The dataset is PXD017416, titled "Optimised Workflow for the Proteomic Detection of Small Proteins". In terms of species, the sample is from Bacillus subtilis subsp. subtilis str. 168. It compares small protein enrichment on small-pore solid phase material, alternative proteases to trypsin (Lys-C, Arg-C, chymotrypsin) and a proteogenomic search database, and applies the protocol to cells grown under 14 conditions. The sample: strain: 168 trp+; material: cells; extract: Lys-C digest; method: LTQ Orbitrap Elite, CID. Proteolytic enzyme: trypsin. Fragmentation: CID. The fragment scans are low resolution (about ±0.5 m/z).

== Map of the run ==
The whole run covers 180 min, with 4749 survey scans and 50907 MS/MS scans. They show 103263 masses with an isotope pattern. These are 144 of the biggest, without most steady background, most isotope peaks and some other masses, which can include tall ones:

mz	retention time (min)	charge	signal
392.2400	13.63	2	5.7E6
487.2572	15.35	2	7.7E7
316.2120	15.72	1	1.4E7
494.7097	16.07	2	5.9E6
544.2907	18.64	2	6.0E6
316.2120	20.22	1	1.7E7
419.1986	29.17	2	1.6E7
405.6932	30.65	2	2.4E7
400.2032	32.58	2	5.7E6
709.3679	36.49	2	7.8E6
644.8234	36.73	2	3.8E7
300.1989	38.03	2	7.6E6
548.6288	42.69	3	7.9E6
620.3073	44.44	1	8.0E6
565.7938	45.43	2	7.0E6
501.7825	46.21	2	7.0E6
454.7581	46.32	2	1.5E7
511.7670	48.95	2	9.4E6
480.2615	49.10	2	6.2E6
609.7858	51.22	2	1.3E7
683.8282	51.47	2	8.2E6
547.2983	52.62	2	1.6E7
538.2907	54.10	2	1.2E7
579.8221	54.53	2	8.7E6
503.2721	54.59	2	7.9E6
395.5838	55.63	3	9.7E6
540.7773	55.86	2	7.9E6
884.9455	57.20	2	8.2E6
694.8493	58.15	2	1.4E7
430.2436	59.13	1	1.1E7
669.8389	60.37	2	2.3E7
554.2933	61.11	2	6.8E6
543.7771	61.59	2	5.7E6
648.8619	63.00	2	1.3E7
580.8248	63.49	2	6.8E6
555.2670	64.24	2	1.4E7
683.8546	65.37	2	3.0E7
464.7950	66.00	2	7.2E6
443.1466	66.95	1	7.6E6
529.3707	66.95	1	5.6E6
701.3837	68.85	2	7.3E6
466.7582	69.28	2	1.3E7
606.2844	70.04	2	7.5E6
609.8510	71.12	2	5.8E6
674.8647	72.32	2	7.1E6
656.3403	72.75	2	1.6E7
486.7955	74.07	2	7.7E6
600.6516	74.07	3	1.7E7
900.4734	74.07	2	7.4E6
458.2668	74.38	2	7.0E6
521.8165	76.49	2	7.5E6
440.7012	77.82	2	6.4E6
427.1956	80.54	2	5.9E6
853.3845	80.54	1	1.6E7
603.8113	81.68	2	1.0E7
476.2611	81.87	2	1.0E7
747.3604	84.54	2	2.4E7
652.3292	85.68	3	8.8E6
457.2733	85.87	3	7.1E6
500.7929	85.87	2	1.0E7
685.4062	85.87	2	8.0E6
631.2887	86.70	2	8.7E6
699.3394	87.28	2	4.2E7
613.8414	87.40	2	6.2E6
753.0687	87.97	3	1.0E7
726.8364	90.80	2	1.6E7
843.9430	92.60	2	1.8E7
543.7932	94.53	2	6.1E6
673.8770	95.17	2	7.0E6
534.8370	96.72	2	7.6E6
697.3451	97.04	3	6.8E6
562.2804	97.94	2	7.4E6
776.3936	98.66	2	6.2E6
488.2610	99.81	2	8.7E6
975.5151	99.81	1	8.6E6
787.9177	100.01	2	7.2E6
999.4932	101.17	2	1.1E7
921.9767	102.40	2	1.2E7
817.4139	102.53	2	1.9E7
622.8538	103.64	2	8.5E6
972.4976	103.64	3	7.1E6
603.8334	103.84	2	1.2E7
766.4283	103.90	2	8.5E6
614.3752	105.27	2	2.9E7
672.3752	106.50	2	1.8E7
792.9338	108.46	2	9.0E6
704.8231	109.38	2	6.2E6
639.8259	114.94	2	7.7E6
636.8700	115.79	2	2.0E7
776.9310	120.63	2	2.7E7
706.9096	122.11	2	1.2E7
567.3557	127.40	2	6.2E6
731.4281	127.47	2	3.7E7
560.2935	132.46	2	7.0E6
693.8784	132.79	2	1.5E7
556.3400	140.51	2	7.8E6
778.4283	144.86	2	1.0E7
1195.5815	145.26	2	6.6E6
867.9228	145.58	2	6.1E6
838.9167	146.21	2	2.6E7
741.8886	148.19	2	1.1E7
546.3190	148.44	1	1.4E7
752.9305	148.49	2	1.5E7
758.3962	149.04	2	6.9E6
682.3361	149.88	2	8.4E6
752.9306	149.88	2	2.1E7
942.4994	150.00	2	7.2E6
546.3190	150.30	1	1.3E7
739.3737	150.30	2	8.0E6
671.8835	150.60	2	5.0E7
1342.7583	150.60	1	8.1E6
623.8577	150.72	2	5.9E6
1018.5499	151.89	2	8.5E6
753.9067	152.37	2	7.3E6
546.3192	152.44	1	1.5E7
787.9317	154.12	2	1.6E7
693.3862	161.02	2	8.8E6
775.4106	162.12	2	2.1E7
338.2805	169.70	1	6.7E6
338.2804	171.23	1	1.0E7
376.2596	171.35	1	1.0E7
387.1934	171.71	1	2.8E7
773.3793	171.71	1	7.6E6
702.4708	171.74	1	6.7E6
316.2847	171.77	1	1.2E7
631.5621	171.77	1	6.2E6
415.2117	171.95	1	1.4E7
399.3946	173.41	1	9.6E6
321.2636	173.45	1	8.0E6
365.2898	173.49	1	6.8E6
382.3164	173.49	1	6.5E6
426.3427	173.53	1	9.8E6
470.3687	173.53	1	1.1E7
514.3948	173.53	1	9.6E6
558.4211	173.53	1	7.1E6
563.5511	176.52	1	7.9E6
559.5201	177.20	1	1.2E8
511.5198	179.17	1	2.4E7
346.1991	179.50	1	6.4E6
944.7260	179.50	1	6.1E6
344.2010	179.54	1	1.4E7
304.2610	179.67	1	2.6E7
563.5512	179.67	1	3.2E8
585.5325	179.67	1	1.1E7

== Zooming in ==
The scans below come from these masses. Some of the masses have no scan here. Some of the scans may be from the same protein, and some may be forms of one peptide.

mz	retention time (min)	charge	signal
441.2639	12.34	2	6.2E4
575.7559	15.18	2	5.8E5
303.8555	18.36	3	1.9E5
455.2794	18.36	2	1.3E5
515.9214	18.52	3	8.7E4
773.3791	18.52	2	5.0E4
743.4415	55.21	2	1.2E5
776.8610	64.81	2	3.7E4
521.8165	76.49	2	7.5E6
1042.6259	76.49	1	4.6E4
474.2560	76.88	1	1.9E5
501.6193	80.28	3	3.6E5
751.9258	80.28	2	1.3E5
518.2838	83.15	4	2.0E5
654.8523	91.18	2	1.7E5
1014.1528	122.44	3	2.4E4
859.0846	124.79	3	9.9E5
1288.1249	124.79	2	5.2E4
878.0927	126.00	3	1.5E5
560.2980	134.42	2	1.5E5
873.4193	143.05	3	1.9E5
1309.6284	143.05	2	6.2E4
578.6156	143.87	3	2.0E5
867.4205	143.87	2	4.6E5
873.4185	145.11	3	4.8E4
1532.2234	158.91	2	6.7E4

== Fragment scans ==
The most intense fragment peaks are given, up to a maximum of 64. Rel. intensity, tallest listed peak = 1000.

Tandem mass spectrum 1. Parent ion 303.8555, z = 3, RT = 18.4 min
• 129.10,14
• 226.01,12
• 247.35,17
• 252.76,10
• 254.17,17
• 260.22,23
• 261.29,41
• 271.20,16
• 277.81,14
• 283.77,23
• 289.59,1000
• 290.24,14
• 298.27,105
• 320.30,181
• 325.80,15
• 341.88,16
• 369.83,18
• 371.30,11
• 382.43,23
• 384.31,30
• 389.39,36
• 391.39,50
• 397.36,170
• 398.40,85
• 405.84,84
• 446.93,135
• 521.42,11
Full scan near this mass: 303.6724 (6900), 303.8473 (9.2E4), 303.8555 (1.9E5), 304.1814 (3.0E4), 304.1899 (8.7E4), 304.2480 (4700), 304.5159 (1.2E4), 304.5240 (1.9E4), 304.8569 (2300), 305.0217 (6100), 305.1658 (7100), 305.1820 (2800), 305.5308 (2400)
Best hit: [Carbamyl]-VKIHEIK
Chance of being right: 45%
Competing matches: VK[Carbamyl]IHEIK (prob. 40%)
Source protein: Trigger factor (tig, P80698)
Peak identities, assuming the first:
y2 +IK	260.22
y3 +E	389.39
y5++ +IH	320.30
b4++	261.29
b6++ +EI	382.43
p-H2O+++	298.27

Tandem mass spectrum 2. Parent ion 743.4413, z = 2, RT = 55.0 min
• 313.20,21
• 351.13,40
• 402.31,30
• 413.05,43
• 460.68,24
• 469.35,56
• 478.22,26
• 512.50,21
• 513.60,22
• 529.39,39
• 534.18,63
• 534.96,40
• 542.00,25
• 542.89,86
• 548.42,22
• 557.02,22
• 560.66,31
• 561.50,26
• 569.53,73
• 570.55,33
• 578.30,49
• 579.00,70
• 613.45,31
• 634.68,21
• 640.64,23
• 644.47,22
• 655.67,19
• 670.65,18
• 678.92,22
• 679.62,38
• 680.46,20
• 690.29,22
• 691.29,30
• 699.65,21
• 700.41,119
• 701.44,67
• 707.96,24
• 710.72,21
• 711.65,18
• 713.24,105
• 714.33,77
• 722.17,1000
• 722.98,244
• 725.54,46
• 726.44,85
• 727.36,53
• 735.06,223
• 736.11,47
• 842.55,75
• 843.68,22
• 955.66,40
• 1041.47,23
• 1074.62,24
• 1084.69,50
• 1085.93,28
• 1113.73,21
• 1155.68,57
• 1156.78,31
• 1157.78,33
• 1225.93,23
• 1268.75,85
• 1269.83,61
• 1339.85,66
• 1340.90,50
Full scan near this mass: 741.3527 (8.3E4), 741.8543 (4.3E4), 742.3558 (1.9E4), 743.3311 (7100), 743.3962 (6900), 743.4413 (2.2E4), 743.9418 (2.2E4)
Best hit: [Carbamyl]-RVKSNLTLEAIAK
Chance of being right: 65%
Competing matches: RVK[Carbamyl]SNLTLEAIAK (prob. 5%)
Source protein: Trigger factor (tig, P80698), if the peptide is right
Peak identities, assuming the first:
y4	402.31
y6 +LE	644.47
b7	842.55
b8 +L	955.66
b9 +E	1084.69
b9++	542.89
b10 +A	1155.68
b11 +I	1268.75
b12 +A	1339.85
b7 13C	843.68
b10 13C	1156.78
b12 13C	1340.90

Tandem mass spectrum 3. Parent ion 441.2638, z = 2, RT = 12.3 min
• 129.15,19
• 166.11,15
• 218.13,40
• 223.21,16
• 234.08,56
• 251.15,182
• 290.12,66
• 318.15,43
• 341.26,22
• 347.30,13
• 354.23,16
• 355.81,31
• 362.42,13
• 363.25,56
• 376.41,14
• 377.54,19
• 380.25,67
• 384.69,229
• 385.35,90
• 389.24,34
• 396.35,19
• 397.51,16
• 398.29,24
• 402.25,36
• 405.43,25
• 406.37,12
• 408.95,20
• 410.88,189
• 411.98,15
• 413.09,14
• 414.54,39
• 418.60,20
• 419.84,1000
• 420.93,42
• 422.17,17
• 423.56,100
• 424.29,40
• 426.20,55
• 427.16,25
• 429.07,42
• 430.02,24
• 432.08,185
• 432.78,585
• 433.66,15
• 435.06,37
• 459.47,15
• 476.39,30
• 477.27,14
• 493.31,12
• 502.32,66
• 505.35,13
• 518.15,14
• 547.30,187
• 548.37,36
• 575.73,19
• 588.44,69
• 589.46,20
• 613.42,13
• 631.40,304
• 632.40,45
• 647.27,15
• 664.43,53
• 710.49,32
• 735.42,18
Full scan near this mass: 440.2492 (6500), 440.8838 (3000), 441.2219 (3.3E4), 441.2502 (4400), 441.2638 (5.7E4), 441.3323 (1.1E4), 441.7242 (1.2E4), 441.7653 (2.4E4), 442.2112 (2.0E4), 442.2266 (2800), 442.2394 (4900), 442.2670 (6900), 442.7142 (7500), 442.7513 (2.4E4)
Best hit: IHEIK[Carbamyl]AK
Chance of being right: 90%
Source protein: Trigger factor (tig, P80698)
Peak identities:
y2 +AK	218.13
y3 +K[Carbamyl]	389.24
y4 +I	502.32
y5 +E	631.40
y6++ +H	384.69
b2 +IH	251.15
b3 +E	380.25
b5 +IK[Carbamyl]	664.43
p-H2O++	432.08
y5 13C	632.40

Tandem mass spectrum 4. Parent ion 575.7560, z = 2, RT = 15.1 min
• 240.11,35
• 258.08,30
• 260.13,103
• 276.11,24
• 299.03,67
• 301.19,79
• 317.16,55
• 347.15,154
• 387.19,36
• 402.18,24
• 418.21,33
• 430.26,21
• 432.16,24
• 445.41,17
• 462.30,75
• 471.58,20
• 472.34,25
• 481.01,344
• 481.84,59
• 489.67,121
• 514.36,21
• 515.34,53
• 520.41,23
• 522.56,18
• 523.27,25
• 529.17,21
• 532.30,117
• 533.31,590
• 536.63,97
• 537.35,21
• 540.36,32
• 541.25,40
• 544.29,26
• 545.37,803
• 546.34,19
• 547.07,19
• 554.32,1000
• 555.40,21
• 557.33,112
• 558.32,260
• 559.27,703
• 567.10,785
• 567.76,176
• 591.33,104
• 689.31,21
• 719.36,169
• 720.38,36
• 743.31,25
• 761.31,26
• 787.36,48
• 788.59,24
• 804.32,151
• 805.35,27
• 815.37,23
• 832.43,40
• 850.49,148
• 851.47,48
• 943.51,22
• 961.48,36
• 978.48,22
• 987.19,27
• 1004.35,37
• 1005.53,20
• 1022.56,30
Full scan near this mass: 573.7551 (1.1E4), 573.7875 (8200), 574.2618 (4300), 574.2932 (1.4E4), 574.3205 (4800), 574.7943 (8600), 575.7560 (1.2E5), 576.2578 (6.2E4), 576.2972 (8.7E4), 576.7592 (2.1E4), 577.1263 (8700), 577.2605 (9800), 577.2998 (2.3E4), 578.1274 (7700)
Best hit: [Carbamyl]-EQMKEDAEK
Chance of being right: 85%
Source protein: Trigger factor (tig, P80698)
Peak identities:
y2 +EK	276.11
y3 +A	347.15
y4 +D	462.30
y5 +E	591.33
y6 +K	719.36
y7 +M	850.49
y8 +Q	978.48
y8++	489.67
b2 +[Carbamyl]-EQ	301.19
b3 +M	432.16
b5 +KE	689.31
b6 +D	804.32
y7-H2O	832.43
y8-NH3	961.48
y8-H2O++	481.01
b6-NH3	787.36
a4	532.30
p-H2O++	567.10
y6 13C	720.38
b6 13C	805.35
y7 13C	851.47

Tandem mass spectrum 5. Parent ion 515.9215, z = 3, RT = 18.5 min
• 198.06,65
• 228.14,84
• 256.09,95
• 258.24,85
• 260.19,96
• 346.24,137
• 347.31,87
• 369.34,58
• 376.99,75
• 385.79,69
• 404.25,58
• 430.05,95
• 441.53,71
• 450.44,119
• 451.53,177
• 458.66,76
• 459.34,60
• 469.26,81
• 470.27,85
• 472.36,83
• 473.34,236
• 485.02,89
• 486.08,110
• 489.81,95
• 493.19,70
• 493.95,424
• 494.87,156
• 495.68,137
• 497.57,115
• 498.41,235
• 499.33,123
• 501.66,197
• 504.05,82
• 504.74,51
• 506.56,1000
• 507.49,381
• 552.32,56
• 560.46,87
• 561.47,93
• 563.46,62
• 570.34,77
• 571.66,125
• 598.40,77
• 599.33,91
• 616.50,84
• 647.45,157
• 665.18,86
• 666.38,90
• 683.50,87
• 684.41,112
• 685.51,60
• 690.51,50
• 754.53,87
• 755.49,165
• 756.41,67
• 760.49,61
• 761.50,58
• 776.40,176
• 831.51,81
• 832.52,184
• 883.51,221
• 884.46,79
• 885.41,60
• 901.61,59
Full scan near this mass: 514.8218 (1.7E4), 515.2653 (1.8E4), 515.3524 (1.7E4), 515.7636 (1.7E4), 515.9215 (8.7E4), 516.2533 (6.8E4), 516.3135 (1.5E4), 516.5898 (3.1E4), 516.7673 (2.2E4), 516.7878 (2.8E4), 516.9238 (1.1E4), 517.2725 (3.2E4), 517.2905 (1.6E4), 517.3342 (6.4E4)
Best hit: RLEEAK[Carbamyl]ENEADAK
Chance of being right: 85%
Competing matches: [Carbamyl]-RLEEAKENEADAK (prob. 5%)
Source protein: Trigger factor (tig, P80698)
Peak identities, assuming the first:
y4	404.25
y6 +NE	647.45
y7 +E	776.40
b5	599.33
b6++ +K[Carbamyl]	385.79
b7++ +E	450.44
b9++ +NE	571.66
b11++ +AD	665.18
b8-H2O++	498.41
b10-H2O++	598.40

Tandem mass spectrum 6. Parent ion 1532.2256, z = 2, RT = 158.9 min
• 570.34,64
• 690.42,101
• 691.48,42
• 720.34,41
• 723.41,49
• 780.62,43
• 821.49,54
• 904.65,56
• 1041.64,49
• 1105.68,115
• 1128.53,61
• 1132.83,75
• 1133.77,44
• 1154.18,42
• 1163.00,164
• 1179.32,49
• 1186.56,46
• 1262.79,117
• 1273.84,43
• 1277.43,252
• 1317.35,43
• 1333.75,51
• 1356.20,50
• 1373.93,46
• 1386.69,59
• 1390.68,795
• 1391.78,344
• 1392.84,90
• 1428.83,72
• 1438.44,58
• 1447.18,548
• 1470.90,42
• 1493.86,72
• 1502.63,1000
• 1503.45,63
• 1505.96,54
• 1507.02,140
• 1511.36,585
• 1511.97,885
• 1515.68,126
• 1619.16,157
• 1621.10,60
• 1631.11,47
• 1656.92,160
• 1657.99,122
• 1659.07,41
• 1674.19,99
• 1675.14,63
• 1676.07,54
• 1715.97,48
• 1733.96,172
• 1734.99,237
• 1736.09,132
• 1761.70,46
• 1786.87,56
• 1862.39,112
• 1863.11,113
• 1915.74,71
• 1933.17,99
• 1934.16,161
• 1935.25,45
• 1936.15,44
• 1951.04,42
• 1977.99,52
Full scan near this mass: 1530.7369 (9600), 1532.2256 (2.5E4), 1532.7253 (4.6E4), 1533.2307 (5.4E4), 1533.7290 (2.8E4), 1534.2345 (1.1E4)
Best hit: [Carbamyl]-ELPELDDEFAKDIDEEVETLAELTEK
Chance of being right: 30%
Source protein: Trigger factor (tig, P80698), if the peptide is right
Peak identities:
y6	690.42
y8 +TL	904.65
y10 +VE	1132.83
y12 +EE	1390.68
y13 +D	1505.96
y14 +I	1619.16
y15 +D	1733.96
y16 +K	1862.39
y17 +A	1933.17
y20++ +DEF	1163.00
b14	1674.19
y12-NH3	1373.93
y15-H2O	1715.97
b12-NH3	1428.83
b14-NH3	1656.92
y6 13C	691.48
y10 13C	1133.77
y12 13C	1391.78
b14-NH3 13C	1657.99
b14 13C	1675.14

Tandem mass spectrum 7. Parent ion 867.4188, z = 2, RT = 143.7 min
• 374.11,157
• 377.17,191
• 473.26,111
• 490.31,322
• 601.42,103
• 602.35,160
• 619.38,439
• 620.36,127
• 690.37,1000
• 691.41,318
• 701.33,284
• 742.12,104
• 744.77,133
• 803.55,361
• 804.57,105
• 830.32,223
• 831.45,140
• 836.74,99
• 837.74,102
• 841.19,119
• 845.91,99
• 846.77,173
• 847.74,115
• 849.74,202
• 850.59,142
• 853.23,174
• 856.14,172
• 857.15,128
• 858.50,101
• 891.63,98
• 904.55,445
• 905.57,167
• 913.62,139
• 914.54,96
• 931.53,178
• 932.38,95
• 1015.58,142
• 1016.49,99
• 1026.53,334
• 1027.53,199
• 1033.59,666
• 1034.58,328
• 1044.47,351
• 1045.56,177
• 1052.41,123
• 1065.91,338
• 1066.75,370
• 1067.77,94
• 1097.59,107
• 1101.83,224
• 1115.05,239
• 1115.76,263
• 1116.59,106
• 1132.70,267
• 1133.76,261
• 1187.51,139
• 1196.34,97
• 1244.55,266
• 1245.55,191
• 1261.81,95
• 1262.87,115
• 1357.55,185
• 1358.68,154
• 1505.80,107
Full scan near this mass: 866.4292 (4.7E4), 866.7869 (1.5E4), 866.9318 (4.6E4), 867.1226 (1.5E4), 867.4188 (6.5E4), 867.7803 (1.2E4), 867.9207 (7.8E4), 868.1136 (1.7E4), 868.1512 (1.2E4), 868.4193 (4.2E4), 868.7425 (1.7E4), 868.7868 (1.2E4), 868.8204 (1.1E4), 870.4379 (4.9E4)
Best hit: DIDEEVETLAELTEK
Chance of being right: 99%
Source protein: Trigger factor (tig, P80698)
Peak identities:
y3 +TEK	377.17
y4 +L	490.31
y5 +E	619.38
y6 +A	690.37
y7 +L	803.55
y8 +T	904.55
y9 +E	1033.59
y10 +V	1132.70
y11 +E	1261.81
y13 +DE	1505.80
b4	473.26
b6 +EV	701.33
b7 +E	830.32
b8 +T	931.53
b9 +L	1044.47
b11 +AE	1244.55
b12 +L	1357.55
y9-H2O	1015.58
b9-H2O	1026.53
b10-H2O	1097.59
b5 or y5-NH3	602.35
p-H2O++	858.50
y5 13C	620.36
y6 13C	691.41
y7 13C	804.57
b7 13C	831.45
y8 13C	905.57
b8 13C	932.38
y9-H2O 13C	1016.49
b9-H2O 13C	1027.53
y9 13C	1034.58
b9 13C	1045.56
b11 13C	1245.55
b12 13C	1358.68

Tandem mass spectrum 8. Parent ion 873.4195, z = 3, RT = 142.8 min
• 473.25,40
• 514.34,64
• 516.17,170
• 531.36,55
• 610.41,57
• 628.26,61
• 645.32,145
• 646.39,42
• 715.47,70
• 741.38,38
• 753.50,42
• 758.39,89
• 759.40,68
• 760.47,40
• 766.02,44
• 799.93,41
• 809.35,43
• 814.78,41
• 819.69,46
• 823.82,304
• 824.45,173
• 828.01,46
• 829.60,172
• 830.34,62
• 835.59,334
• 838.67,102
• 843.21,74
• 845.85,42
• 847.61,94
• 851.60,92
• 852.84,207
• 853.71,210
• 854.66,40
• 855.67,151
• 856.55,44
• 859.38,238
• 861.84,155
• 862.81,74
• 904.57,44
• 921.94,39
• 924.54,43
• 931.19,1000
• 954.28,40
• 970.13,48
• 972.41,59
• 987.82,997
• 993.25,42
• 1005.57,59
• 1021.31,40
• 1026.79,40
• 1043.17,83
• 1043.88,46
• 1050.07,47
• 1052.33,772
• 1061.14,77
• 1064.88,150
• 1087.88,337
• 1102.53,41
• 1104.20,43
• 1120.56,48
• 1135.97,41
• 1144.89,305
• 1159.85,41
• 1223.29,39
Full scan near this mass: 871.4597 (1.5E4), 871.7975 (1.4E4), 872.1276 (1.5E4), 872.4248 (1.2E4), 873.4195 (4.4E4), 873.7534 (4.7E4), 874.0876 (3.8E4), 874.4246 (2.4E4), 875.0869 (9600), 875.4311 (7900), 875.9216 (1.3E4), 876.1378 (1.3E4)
Best hit: [Carbamyl]-ASENAEIDVPQAMVDTELDRMLK
Chance of being right: 35%
Source protein: Trigger factor (tig, P80698), if the peptide is right
Peak identities:
y7	904.57
y8 +T	1005.57
y9 +D	1120.56
y14++	823.82
y16++ +DV	931.19
y17++ +I	987.82
y18++ +E	1052.33
y19++ +A	1087.88
y20++ +N	1144.89
y22+++ +SE	835.59
b5	516.17
b6 +E	645.32
b7 +I	758.39
b9 +DV	972.41
y18-H2O++	1043.17
y22-H2O+++	829.60
b6-NH3	628.26
b6 13C	646.39

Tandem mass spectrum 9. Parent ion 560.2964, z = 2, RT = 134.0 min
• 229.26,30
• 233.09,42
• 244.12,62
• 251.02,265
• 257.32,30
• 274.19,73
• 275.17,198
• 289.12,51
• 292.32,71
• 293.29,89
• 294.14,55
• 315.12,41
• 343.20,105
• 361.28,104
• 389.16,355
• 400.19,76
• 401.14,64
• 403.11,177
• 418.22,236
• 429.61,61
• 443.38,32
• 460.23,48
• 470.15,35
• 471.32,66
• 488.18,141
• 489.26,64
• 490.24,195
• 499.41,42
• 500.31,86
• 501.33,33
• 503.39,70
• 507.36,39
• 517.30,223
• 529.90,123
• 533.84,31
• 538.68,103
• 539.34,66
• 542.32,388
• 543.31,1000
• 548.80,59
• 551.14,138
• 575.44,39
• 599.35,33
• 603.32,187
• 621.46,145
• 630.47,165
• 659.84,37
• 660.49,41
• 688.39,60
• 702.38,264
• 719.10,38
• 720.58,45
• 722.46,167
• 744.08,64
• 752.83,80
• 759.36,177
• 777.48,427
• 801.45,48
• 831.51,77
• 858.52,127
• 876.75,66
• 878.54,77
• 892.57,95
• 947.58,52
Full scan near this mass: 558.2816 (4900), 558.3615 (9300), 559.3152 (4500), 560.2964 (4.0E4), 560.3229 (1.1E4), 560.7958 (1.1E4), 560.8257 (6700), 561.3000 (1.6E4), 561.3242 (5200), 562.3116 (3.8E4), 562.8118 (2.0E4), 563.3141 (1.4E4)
Best hit: [Carbamyl]-AIDFLVENR
Chance of being right: 90%
Source protein: Trigger factor (tig, P80698)
Peak identities:
y2 +NR	289.12
y3 +E	418.22
y4 +V	517.30
y5 +L	630.47
y6 +F	777.48
y6++	389.16
y7 +D	892.57
y8++ +I	503.39
b3 +[Carbamyl]-AID	343.20
b4 +F	490.24
b5 +L	603.32
b6 +V	702.38
b7 +E	831.51
y3-H2O	400.19
y4-NH3	500.31
y6-H2O	759.36
a3	315.12
p-H2O++	551.14
y4-NH3 13C	501.33

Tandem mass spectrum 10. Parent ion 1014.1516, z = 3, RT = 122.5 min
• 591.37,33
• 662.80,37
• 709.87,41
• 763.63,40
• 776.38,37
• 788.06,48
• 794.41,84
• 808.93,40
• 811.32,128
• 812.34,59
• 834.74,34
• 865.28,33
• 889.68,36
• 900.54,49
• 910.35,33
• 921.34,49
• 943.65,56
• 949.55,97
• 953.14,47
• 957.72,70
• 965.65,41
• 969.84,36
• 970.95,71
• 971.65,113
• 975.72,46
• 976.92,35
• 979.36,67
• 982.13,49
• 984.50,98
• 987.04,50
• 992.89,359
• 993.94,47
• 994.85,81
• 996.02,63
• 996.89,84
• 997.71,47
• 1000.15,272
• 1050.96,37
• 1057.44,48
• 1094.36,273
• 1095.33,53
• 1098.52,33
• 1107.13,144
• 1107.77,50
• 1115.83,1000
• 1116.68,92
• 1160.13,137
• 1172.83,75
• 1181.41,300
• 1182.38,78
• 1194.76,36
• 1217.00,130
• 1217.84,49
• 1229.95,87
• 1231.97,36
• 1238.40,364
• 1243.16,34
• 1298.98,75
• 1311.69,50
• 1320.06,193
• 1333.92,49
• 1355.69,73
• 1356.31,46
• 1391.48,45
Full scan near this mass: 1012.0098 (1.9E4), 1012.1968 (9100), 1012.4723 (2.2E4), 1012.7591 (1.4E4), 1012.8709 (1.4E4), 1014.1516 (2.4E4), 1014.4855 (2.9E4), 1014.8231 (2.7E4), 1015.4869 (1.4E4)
Best hit: MAEAYNMPVENIK[Carbamyl]QAIGSTDAMKEDLK
Chance of being right: 30%
Source protein: Trigger factor (tig, P80698), if the peptide is right
Peak identities:
y8	949.55
y20++	1115.83
y21++ +M	1181.41
y22++ +N	1238.40
y23++ +Y	1320.06
b7	811.32
b7-NH3	794.41
b7 13C	812.34

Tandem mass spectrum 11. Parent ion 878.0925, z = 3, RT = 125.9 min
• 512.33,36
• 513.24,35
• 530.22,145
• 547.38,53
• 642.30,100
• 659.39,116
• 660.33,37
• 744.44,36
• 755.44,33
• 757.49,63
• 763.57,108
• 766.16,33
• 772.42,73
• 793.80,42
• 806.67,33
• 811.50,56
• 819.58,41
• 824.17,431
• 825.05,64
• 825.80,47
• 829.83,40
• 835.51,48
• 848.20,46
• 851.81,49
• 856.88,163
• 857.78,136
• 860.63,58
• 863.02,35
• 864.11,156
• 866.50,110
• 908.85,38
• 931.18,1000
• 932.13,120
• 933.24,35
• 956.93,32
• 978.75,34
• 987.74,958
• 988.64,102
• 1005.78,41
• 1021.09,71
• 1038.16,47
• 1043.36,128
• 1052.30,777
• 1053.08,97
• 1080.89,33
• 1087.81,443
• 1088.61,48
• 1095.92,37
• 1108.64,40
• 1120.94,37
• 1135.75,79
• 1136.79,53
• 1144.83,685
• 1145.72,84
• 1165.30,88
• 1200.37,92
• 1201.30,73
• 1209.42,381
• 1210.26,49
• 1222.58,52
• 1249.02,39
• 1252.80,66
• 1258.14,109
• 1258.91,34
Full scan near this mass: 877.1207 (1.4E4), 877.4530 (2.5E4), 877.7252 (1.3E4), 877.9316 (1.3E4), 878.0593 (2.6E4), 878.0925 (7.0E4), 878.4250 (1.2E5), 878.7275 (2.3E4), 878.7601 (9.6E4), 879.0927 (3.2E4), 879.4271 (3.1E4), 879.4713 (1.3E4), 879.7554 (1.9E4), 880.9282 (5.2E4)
Best hit: [Carbamidomethyl]-ASENAEIDVPQAMVDTELDRMLK
Chance of being right: 70%
Source protein: Trigger factor (tig, P80698), if the peptide is right
Peak identities:
y4	547.38
y14++	824.17
y16++ +DV	931.18
y17++ +I	987.74
y18++ +E	1052.30
y19++ +A	1087.81
y20++ +N	1144.83
y20+++	763.57
y21++ +E	1209.42
y22++ +S	1252.80
b5	530.22
b6 +E	659.39
b7 +I	772.42
y21-H2O++	1200.37
b5-H2O	512.33
y18-H2O++ or b19++	1043.36
b6 13C	660.33

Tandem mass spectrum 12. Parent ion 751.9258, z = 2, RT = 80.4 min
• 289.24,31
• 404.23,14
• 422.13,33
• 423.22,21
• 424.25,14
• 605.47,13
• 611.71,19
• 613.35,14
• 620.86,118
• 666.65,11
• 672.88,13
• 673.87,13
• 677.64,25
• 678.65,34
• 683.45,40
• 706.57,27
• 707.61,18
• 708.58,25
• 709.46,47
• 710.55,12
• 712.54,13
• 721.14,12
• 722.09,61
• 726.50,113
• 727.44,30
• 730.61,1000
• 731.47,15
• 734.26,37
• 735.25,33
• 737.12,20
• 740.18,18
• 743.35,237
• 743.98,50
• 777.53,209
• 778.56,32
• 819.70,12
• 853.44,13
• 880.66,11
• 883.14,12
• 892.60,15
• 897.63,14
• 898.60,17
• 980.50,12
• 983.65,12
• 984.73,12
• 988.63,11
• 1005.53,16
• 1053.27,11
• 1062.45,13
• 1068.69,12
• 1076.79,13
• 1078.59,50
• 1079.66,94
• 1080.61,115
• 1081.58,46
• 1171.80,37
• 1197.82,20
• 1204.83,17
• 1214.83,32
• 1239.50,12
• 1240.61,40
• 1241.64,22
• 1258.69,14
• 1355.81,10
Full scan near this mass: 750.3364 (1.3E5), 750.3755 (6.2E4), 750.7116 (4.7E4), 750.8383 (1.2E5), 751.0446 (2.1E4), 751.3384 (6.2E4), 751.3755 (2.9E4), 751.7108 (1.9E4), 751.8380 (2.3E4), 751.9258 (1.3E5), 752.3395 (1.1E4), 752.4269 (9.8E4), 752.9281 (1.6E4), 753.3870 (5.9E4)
Compared with scan 9, the neutral mass is about 383.26 Da heavier. Recurring here: that scan's y2 and y6. Moved by the same mass: that scan's b3 to 726.50 (b6 here), b7 to 1214.83 (b10 here).
Best hit: [Carbamyl]-VRKAIDFLVENR
Chance of being right: 85%
Source protein: Trigger factor (tig, P80698)
Peak identities:
y2 +NR	289.24
y6	777.53
b6	726.50
b10	1214.83
b6-H2O	708.58
b6-NH3	709.46
b6-NH3 13C	710.55
b6 13C	727.44
y6 13C	778.56

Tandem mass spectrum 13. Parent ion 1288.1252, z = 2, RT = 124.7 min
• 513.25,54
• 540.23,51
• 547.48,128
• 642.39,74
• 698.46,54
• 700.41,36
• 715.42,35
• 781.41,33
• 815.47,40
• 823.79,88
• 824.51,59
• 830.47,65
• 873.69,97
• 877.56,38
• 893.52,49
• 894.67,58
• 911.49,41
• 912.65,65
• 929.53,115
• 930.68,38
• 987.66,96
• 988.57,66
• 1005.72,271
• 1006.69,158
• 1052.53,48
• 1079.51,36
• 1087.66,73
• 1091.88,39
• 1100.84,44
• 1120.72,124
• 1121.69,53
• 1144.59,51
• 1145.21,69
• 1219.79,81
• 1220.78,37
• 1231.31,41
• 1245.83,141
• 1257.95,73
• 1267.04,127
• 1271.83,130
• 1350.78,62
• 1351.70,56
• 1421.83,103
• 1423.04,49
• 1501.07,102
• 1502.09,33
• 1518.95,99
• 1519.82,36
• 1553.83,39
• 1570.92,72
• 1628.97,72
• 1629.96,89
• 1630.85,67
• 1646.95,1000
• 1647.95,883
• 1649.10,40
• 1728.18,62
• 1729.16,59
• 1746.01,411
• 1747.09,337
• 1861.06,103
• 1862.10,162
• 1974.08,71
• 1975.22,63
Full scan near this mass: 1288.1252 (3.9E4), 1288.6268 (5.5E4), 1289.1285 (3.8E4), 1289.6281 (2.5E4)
Best hit: ASENAEIDVPQAMVDTELDRMLK
Chance of being right: 99%
Source protein: Trigger factor (tig, P80698)
Peak identities:
y4	547.48
y8	1005.72
y9 +D	1120.72
y10 +V	1219.79
y11 +M	1350.78
y12 +A	1421.83
y14 +PQ	1646.95
y15 +V	1746.01
y15++	873.69
y16 +D	1861.06
y17 +I	1974.08
y19++ +AE	1087.66
b7	715.42
b8 +D	830.47
b9 +V	929.53
b15	1570.92
y14-H2O	1628.97
y14-NH3	1629.96
b7-NH3	698.46
b9-H2O	911.49
b9-NH3	912.65
b15-NH3	1553.83
y8-H2O or y17++	987.66
b9 13C	930.68
y8 13C	1006.69
y9 13C	1121.69
y10 13C	1220.78
y11 13C	1351.70
y14-NH3 13C	1630.85
y14 13C	1647.95
y15 13C	1747.09
y17 13C	1975.22

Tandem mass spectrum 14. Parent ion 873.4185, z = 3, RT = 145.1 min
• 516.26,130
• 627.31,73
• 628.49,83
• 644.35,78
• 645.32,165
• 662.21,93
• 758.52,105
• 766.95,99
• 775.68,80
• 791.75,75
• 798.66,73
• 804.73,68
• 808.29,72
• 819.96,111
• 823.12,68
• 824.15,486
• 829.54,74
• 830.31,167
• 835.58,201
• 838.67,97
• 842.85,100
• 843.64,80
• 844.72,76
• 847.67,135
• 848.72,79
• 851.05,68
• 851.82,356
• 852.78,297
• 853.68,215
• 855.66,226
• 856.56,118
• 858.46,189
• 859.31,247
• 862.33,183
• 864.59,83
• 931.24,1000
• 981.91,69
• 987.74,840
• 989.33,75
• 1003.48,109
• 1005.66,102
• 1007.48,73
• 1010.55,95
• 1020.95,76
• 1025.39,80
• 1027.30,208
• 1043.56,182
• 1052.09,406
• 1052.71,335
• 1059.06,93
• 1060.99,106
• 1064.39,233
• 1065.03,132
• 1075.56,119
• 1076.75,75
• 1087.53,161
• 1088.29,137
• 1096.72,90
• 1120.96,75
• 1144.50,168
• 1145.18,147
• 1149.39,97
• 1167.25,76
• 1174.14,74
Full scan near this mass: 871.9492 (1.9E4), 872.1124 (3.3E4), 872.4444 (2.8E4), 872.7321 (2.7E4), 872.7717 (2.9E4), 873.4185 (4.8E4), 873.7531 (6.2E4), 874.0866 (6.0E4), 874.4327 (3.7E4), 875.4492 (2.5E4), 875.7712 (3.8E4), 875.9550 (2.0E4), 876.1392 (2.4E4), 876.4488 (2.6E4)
Best hit: [Carbamyl]-ASENAEIDVPQAMVDTELDRMLK
Chance of being right: 35%
Source protein: Trigger factor (tig, P80698), if the peptide is right
Peak identities:
y5	662.21
y8 +TEL	1005.66
y14++	824.15
y16++ +DV	931.24
y17++ +I	987.74
y18++ +E	1052.09
y19++ +A	1087.53
y20++ +N	1144.50
y22+++ +SE	835.58
b5	516.26
y5-H2O	644.35
b6-H2O	627.31
b6 or y5-NH3	645.32
b7 or y6-NH3	758.52

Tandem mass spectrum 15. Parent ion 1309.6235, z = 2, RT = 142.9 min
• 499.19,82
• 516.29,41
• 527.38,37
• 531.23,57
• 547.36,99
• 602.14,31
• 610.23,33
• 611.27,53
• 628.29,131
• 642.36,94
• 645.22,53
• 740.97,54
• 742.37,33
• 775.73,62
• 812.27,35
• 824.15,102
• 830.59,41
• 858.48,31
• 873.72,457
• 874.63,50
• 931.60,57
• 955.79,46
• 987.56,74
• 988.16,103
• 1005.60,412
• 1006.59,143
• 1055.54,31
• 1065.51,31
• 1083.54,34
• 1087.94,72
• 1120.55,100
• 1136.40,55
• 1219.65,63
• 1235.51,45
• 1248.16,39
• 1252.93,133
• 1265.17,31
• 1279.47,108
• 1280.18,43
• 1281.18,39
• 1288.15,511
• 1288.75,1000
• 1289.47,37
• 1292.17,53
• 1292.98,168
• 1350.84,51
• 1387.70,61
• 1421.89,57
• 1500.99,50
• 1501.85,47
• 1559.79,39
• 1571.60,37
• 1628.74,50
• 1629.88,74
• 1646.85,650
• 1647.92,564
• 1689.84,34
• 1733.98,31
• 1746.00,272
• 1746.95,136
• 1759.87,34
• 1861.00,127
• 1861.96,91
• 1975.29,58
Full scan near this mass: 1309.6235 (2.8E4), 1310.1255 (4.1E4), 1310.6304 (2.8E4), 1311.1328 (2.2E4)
Against scan 13, the neutral mass is about 43.00 Da heavier. Shared peaks include scan 13's y9, y10, y11, y12, y14, y15, y15++ and y16.
Best hit: [Carbamyl]-ASENAEIDVPQAMVDTELDRMLK
Chance of being right: 80%
Source protein: Trigger factor (tig, P80698), if the peptide is right
Peak identities:
y4	547.36
y8	1005.60
y9 +D	1120.55
y10 +V	1219.65
y11 +M	1350.84
y12 +A	1421.89
y14 +PQ	1646.85
y14++	824.15
y15 +V	1746.00
y15++	873.72
y16 +D	1861.00
y22++	1252.93
b5	516.29
b6 +E	645.22
y14-NH3	1629.88
b5-NH3	499.19
b6-NH3	628.29
y8 13C	1006.59
y14 13C	1647.92
y15 13C	1746.95
y16 13C	1861.96

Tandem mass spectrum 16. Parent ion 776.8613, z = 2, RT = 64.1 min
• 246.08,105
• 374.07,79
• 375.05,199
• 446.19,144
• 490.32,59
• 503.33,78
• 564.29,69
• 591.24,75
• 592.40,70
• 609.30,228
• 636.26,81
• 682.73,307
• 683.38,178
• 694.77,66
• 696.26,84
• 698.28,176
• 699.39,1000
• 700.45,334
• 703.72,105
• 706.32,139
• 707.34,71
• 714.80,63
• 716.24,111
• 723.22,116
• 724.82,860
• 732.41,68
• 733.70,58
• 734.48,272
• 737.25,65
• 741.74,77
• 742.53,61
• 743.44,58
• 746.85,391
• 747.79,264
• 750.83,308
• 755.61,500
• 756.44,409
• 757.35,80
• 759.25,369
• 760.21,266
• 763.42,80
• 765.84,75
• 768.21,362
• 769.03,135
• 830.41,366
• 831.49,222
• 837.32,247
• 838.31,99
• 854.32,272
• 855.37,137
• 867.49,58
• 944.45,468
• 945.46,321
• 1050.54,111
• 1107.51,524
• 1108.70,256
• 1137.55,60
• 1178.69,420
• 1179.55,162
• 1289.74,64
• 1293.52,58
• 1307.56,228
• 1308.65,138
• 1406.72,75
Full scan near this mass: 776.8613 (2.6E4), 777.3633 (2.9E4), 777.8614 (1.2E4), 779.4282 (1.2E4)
Best hit: [Carbamyl]-MAEAYNMPVENIK
Chance of being right: 70%
Source protein: Trigger factor (tig, P80698), if the peptide is right
Peak identities:
y3 +NIK	374.07
y4 +E	503.33
y6 +PV	699.39
y7 +M	830.41
y8 +N	944.45
y9 +Y	1107.51
y10 +A	1178.69
y11 +E	1307.56
b2 +[Carbamyl]-MA	246.08
b3 +E	375.05
b4 +A	446.19
b5 +Y	609.30
b6 +N	723.22
b7 +M	854.32
b9 +PV	1050.54
b11 +EN	1293.52
b12 +I	1406.72
y11-H2O	1289.74
b5-H2O	591.24
b7-NH3	837.32
p-H2O++	768.21
y6 13C	700.45
y7 13C	831.49
b7-NH3 13C	838.31
b7 13C	855.37
y8 13C	945.46
y9 13C	1108.70
y10 13C	1179.55
y11 13C	1308.65

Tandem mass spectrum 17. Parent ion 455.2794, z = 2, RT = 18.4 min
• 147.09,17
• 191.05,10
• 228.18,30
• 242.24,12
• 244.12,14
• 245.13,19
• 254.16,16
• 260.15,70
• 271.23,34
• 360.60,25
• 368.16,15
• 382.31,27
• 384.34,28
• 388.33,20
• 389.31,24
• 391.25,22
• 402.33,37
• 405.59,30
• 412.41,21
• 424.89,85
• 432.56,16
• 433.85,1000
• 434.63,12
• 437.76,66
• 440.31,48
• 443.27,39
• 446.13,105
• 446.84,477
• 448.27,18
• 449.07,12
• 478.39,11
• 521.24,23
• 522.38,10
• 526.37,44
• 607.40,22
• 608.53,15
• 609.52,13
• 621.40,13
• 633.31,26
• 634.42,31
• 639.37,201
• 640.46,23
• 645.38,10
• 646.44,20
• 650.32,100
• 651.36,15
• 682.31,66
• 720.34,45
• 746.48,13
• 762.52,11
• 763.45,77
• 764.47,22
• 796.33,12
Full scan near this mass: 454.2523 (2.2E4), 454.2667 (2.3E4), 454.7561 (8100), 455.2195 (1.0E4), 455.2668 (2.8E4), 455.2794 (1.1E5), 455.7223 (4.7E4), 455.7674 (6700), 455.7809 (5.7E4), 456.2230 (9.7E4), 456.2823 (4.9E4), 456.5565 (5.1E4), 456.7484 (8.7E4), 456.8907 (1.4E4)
Best hit: [Carbamyl]-VKIHEIK
Chance of being right: 55%
Competing matches: VK[Carbamyl]IHEIK (prob. 35%)
Source protein: Trigger factor (tig, P80698)
Peak identities, assuming the first:
y2 +IK	260.15
y3 +E	389.31
y4 +H	526.37
y5 +I	639.37
b2 +[Carbamyl]-VK	271.23
b4 +IH	521.24
b5 +E	650.32
b6 +I	763.45
b5-NH3	633.31
p-H2O++	446.13
b4 13C	522.38
y5 13C	640.46
b5 13C	651.36
b6 13C	764.47

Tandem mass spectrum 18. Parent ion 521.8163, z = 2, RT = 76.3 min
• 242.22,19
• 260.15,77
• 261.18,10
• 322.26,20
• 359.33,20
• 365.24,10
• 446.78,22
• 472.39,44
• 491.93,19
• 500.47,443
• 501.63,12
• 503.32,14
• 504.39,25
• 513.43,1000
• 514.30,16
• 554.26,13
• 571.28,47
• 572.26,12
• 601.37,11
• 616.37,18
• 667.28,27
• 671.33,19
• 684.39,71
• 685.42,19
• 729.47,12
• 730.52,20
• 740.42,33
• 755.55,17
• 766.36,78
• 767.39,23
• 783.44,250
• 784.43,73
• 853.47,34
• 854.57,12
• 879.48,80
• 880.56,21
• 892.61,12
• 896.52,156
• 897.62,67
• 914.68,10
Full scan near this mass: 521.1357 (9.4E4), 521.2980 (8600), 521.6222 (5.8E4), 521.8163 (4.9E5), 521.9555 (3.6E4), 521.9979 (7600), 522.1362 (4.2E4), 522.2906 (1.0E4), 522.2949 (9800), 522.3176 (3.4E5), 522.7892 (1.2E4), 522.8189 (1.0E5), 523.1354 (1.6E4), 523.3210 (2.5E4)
Best hit: [Carbamyl]-LREELVLK
Chance of being right: 85%
Source protein: Trigger factor (tig, P80698)
Peak identities:
y2 +LK	260.15
y4 +LV	472.39
b4	571.28
b5 +L	684.39
b6 +V	783.44
b7 +L	896.52
b5-NH3	667.28
b6-NH3	766.36
b7-NH3	879.48
b4 13C	572.26
b5 13C	685.42
b6-NH3 13C	767.39
b6 13C	784.43
b7-NH3 13C	880.56
b7 13C	897.62

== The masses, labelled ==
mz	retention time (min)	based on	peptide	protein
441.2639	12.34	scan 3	IHEIK[Carbamyl]AK	tig
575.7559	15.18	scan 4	[Carbamyl]-EQMKEDAEK	tig
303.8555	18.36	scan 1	[Carbamyl]-VKIHEIK (site uncertain)	tig
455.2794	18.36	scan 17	[Carbamyl]-VKIHEIK (site uncertain)	tig
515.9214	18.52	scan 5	RLEEAK[Carbamyl]ENEADAK (site uncertain)	tig
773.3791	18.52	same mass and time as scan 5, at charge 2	RLEEAK[Carbamyl]ENEADAK (site uncertain)	tig
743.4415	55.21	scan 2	[Carbamyl]-RVKSNLTLEAIAK (uncertain)	tig, if the peptide is right
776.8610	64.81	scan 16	[Carbamyl]-MAEAYNMPVENIK (uncertain)	tig, if the peptide is right
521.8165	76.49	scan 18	[Carbamyl]-LREELVLK	tig
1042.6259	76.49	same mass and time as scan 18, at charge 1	[Carbamyl]-LREELVLK	tig
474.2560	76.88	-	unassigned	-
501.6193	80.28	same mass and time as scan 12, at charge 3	[Carbamyl]-VRKAIDFLVENR	tig
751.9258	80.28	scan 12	[Carbamyl]-VRKAIDFLVENR	tig
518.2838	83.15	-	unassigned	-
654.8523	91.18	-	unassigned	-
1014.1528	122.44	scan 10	MAEAYNMPVENIK[Carbamyl]QAIGSTDAMKEDLK (only a guess)	tig, if the peptide is right
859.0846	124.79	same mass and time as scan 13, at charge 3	ASENAEIDVPQAMVDTELDRMLK	tig
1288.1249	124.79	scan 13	ASENAEIDVPQAMVDTELDRMLK	tig
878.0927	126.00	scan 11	[Carbamidomethyl]-ASENAEIDVPQAMVDTELDRMLK (uncertain)	tig, if the peptide is right
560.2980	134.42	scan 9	[Carbamyl]-AIDFLVENR	tig
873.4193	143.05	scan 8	[Carbamyl]-ASENAEIDVPQAMVDTELDRMLK (only a guess)	tig, if the peptide is right
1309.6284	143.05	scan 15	[Carbamyl]-ASENAEIDVPQAMVDTELDRMLK (uncertain)	tig, if the peptide is right
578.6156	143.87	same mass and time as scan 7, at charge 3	DIDEEVETLAELTEK	tig
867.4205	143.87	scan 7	DIDEEVETLAELTEK	tig
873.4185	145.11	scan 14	[Carbamyl]-ASENAEIDVPQAMVDTELDRMLK (only a guess)	tig, if the peptide is right
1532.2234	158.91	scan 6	[Carbamyl]-ELPELDDEFAKDIDEEVETLAELTEK (only a guess)	tig, if the peptide is right

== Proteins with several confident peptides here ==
- Scans 1, 3, 4, 5, 7, 9, 12, 13, 17 and 18: 9 peptides of Trigger factor (tig, P80698). These scans cover residues 237-245, 257-271, 275-318, 347-355 and 413-424 of its 424 residues. Scans 2, 6, 8, 10, 11, 14, 15 and 16 may belong here too.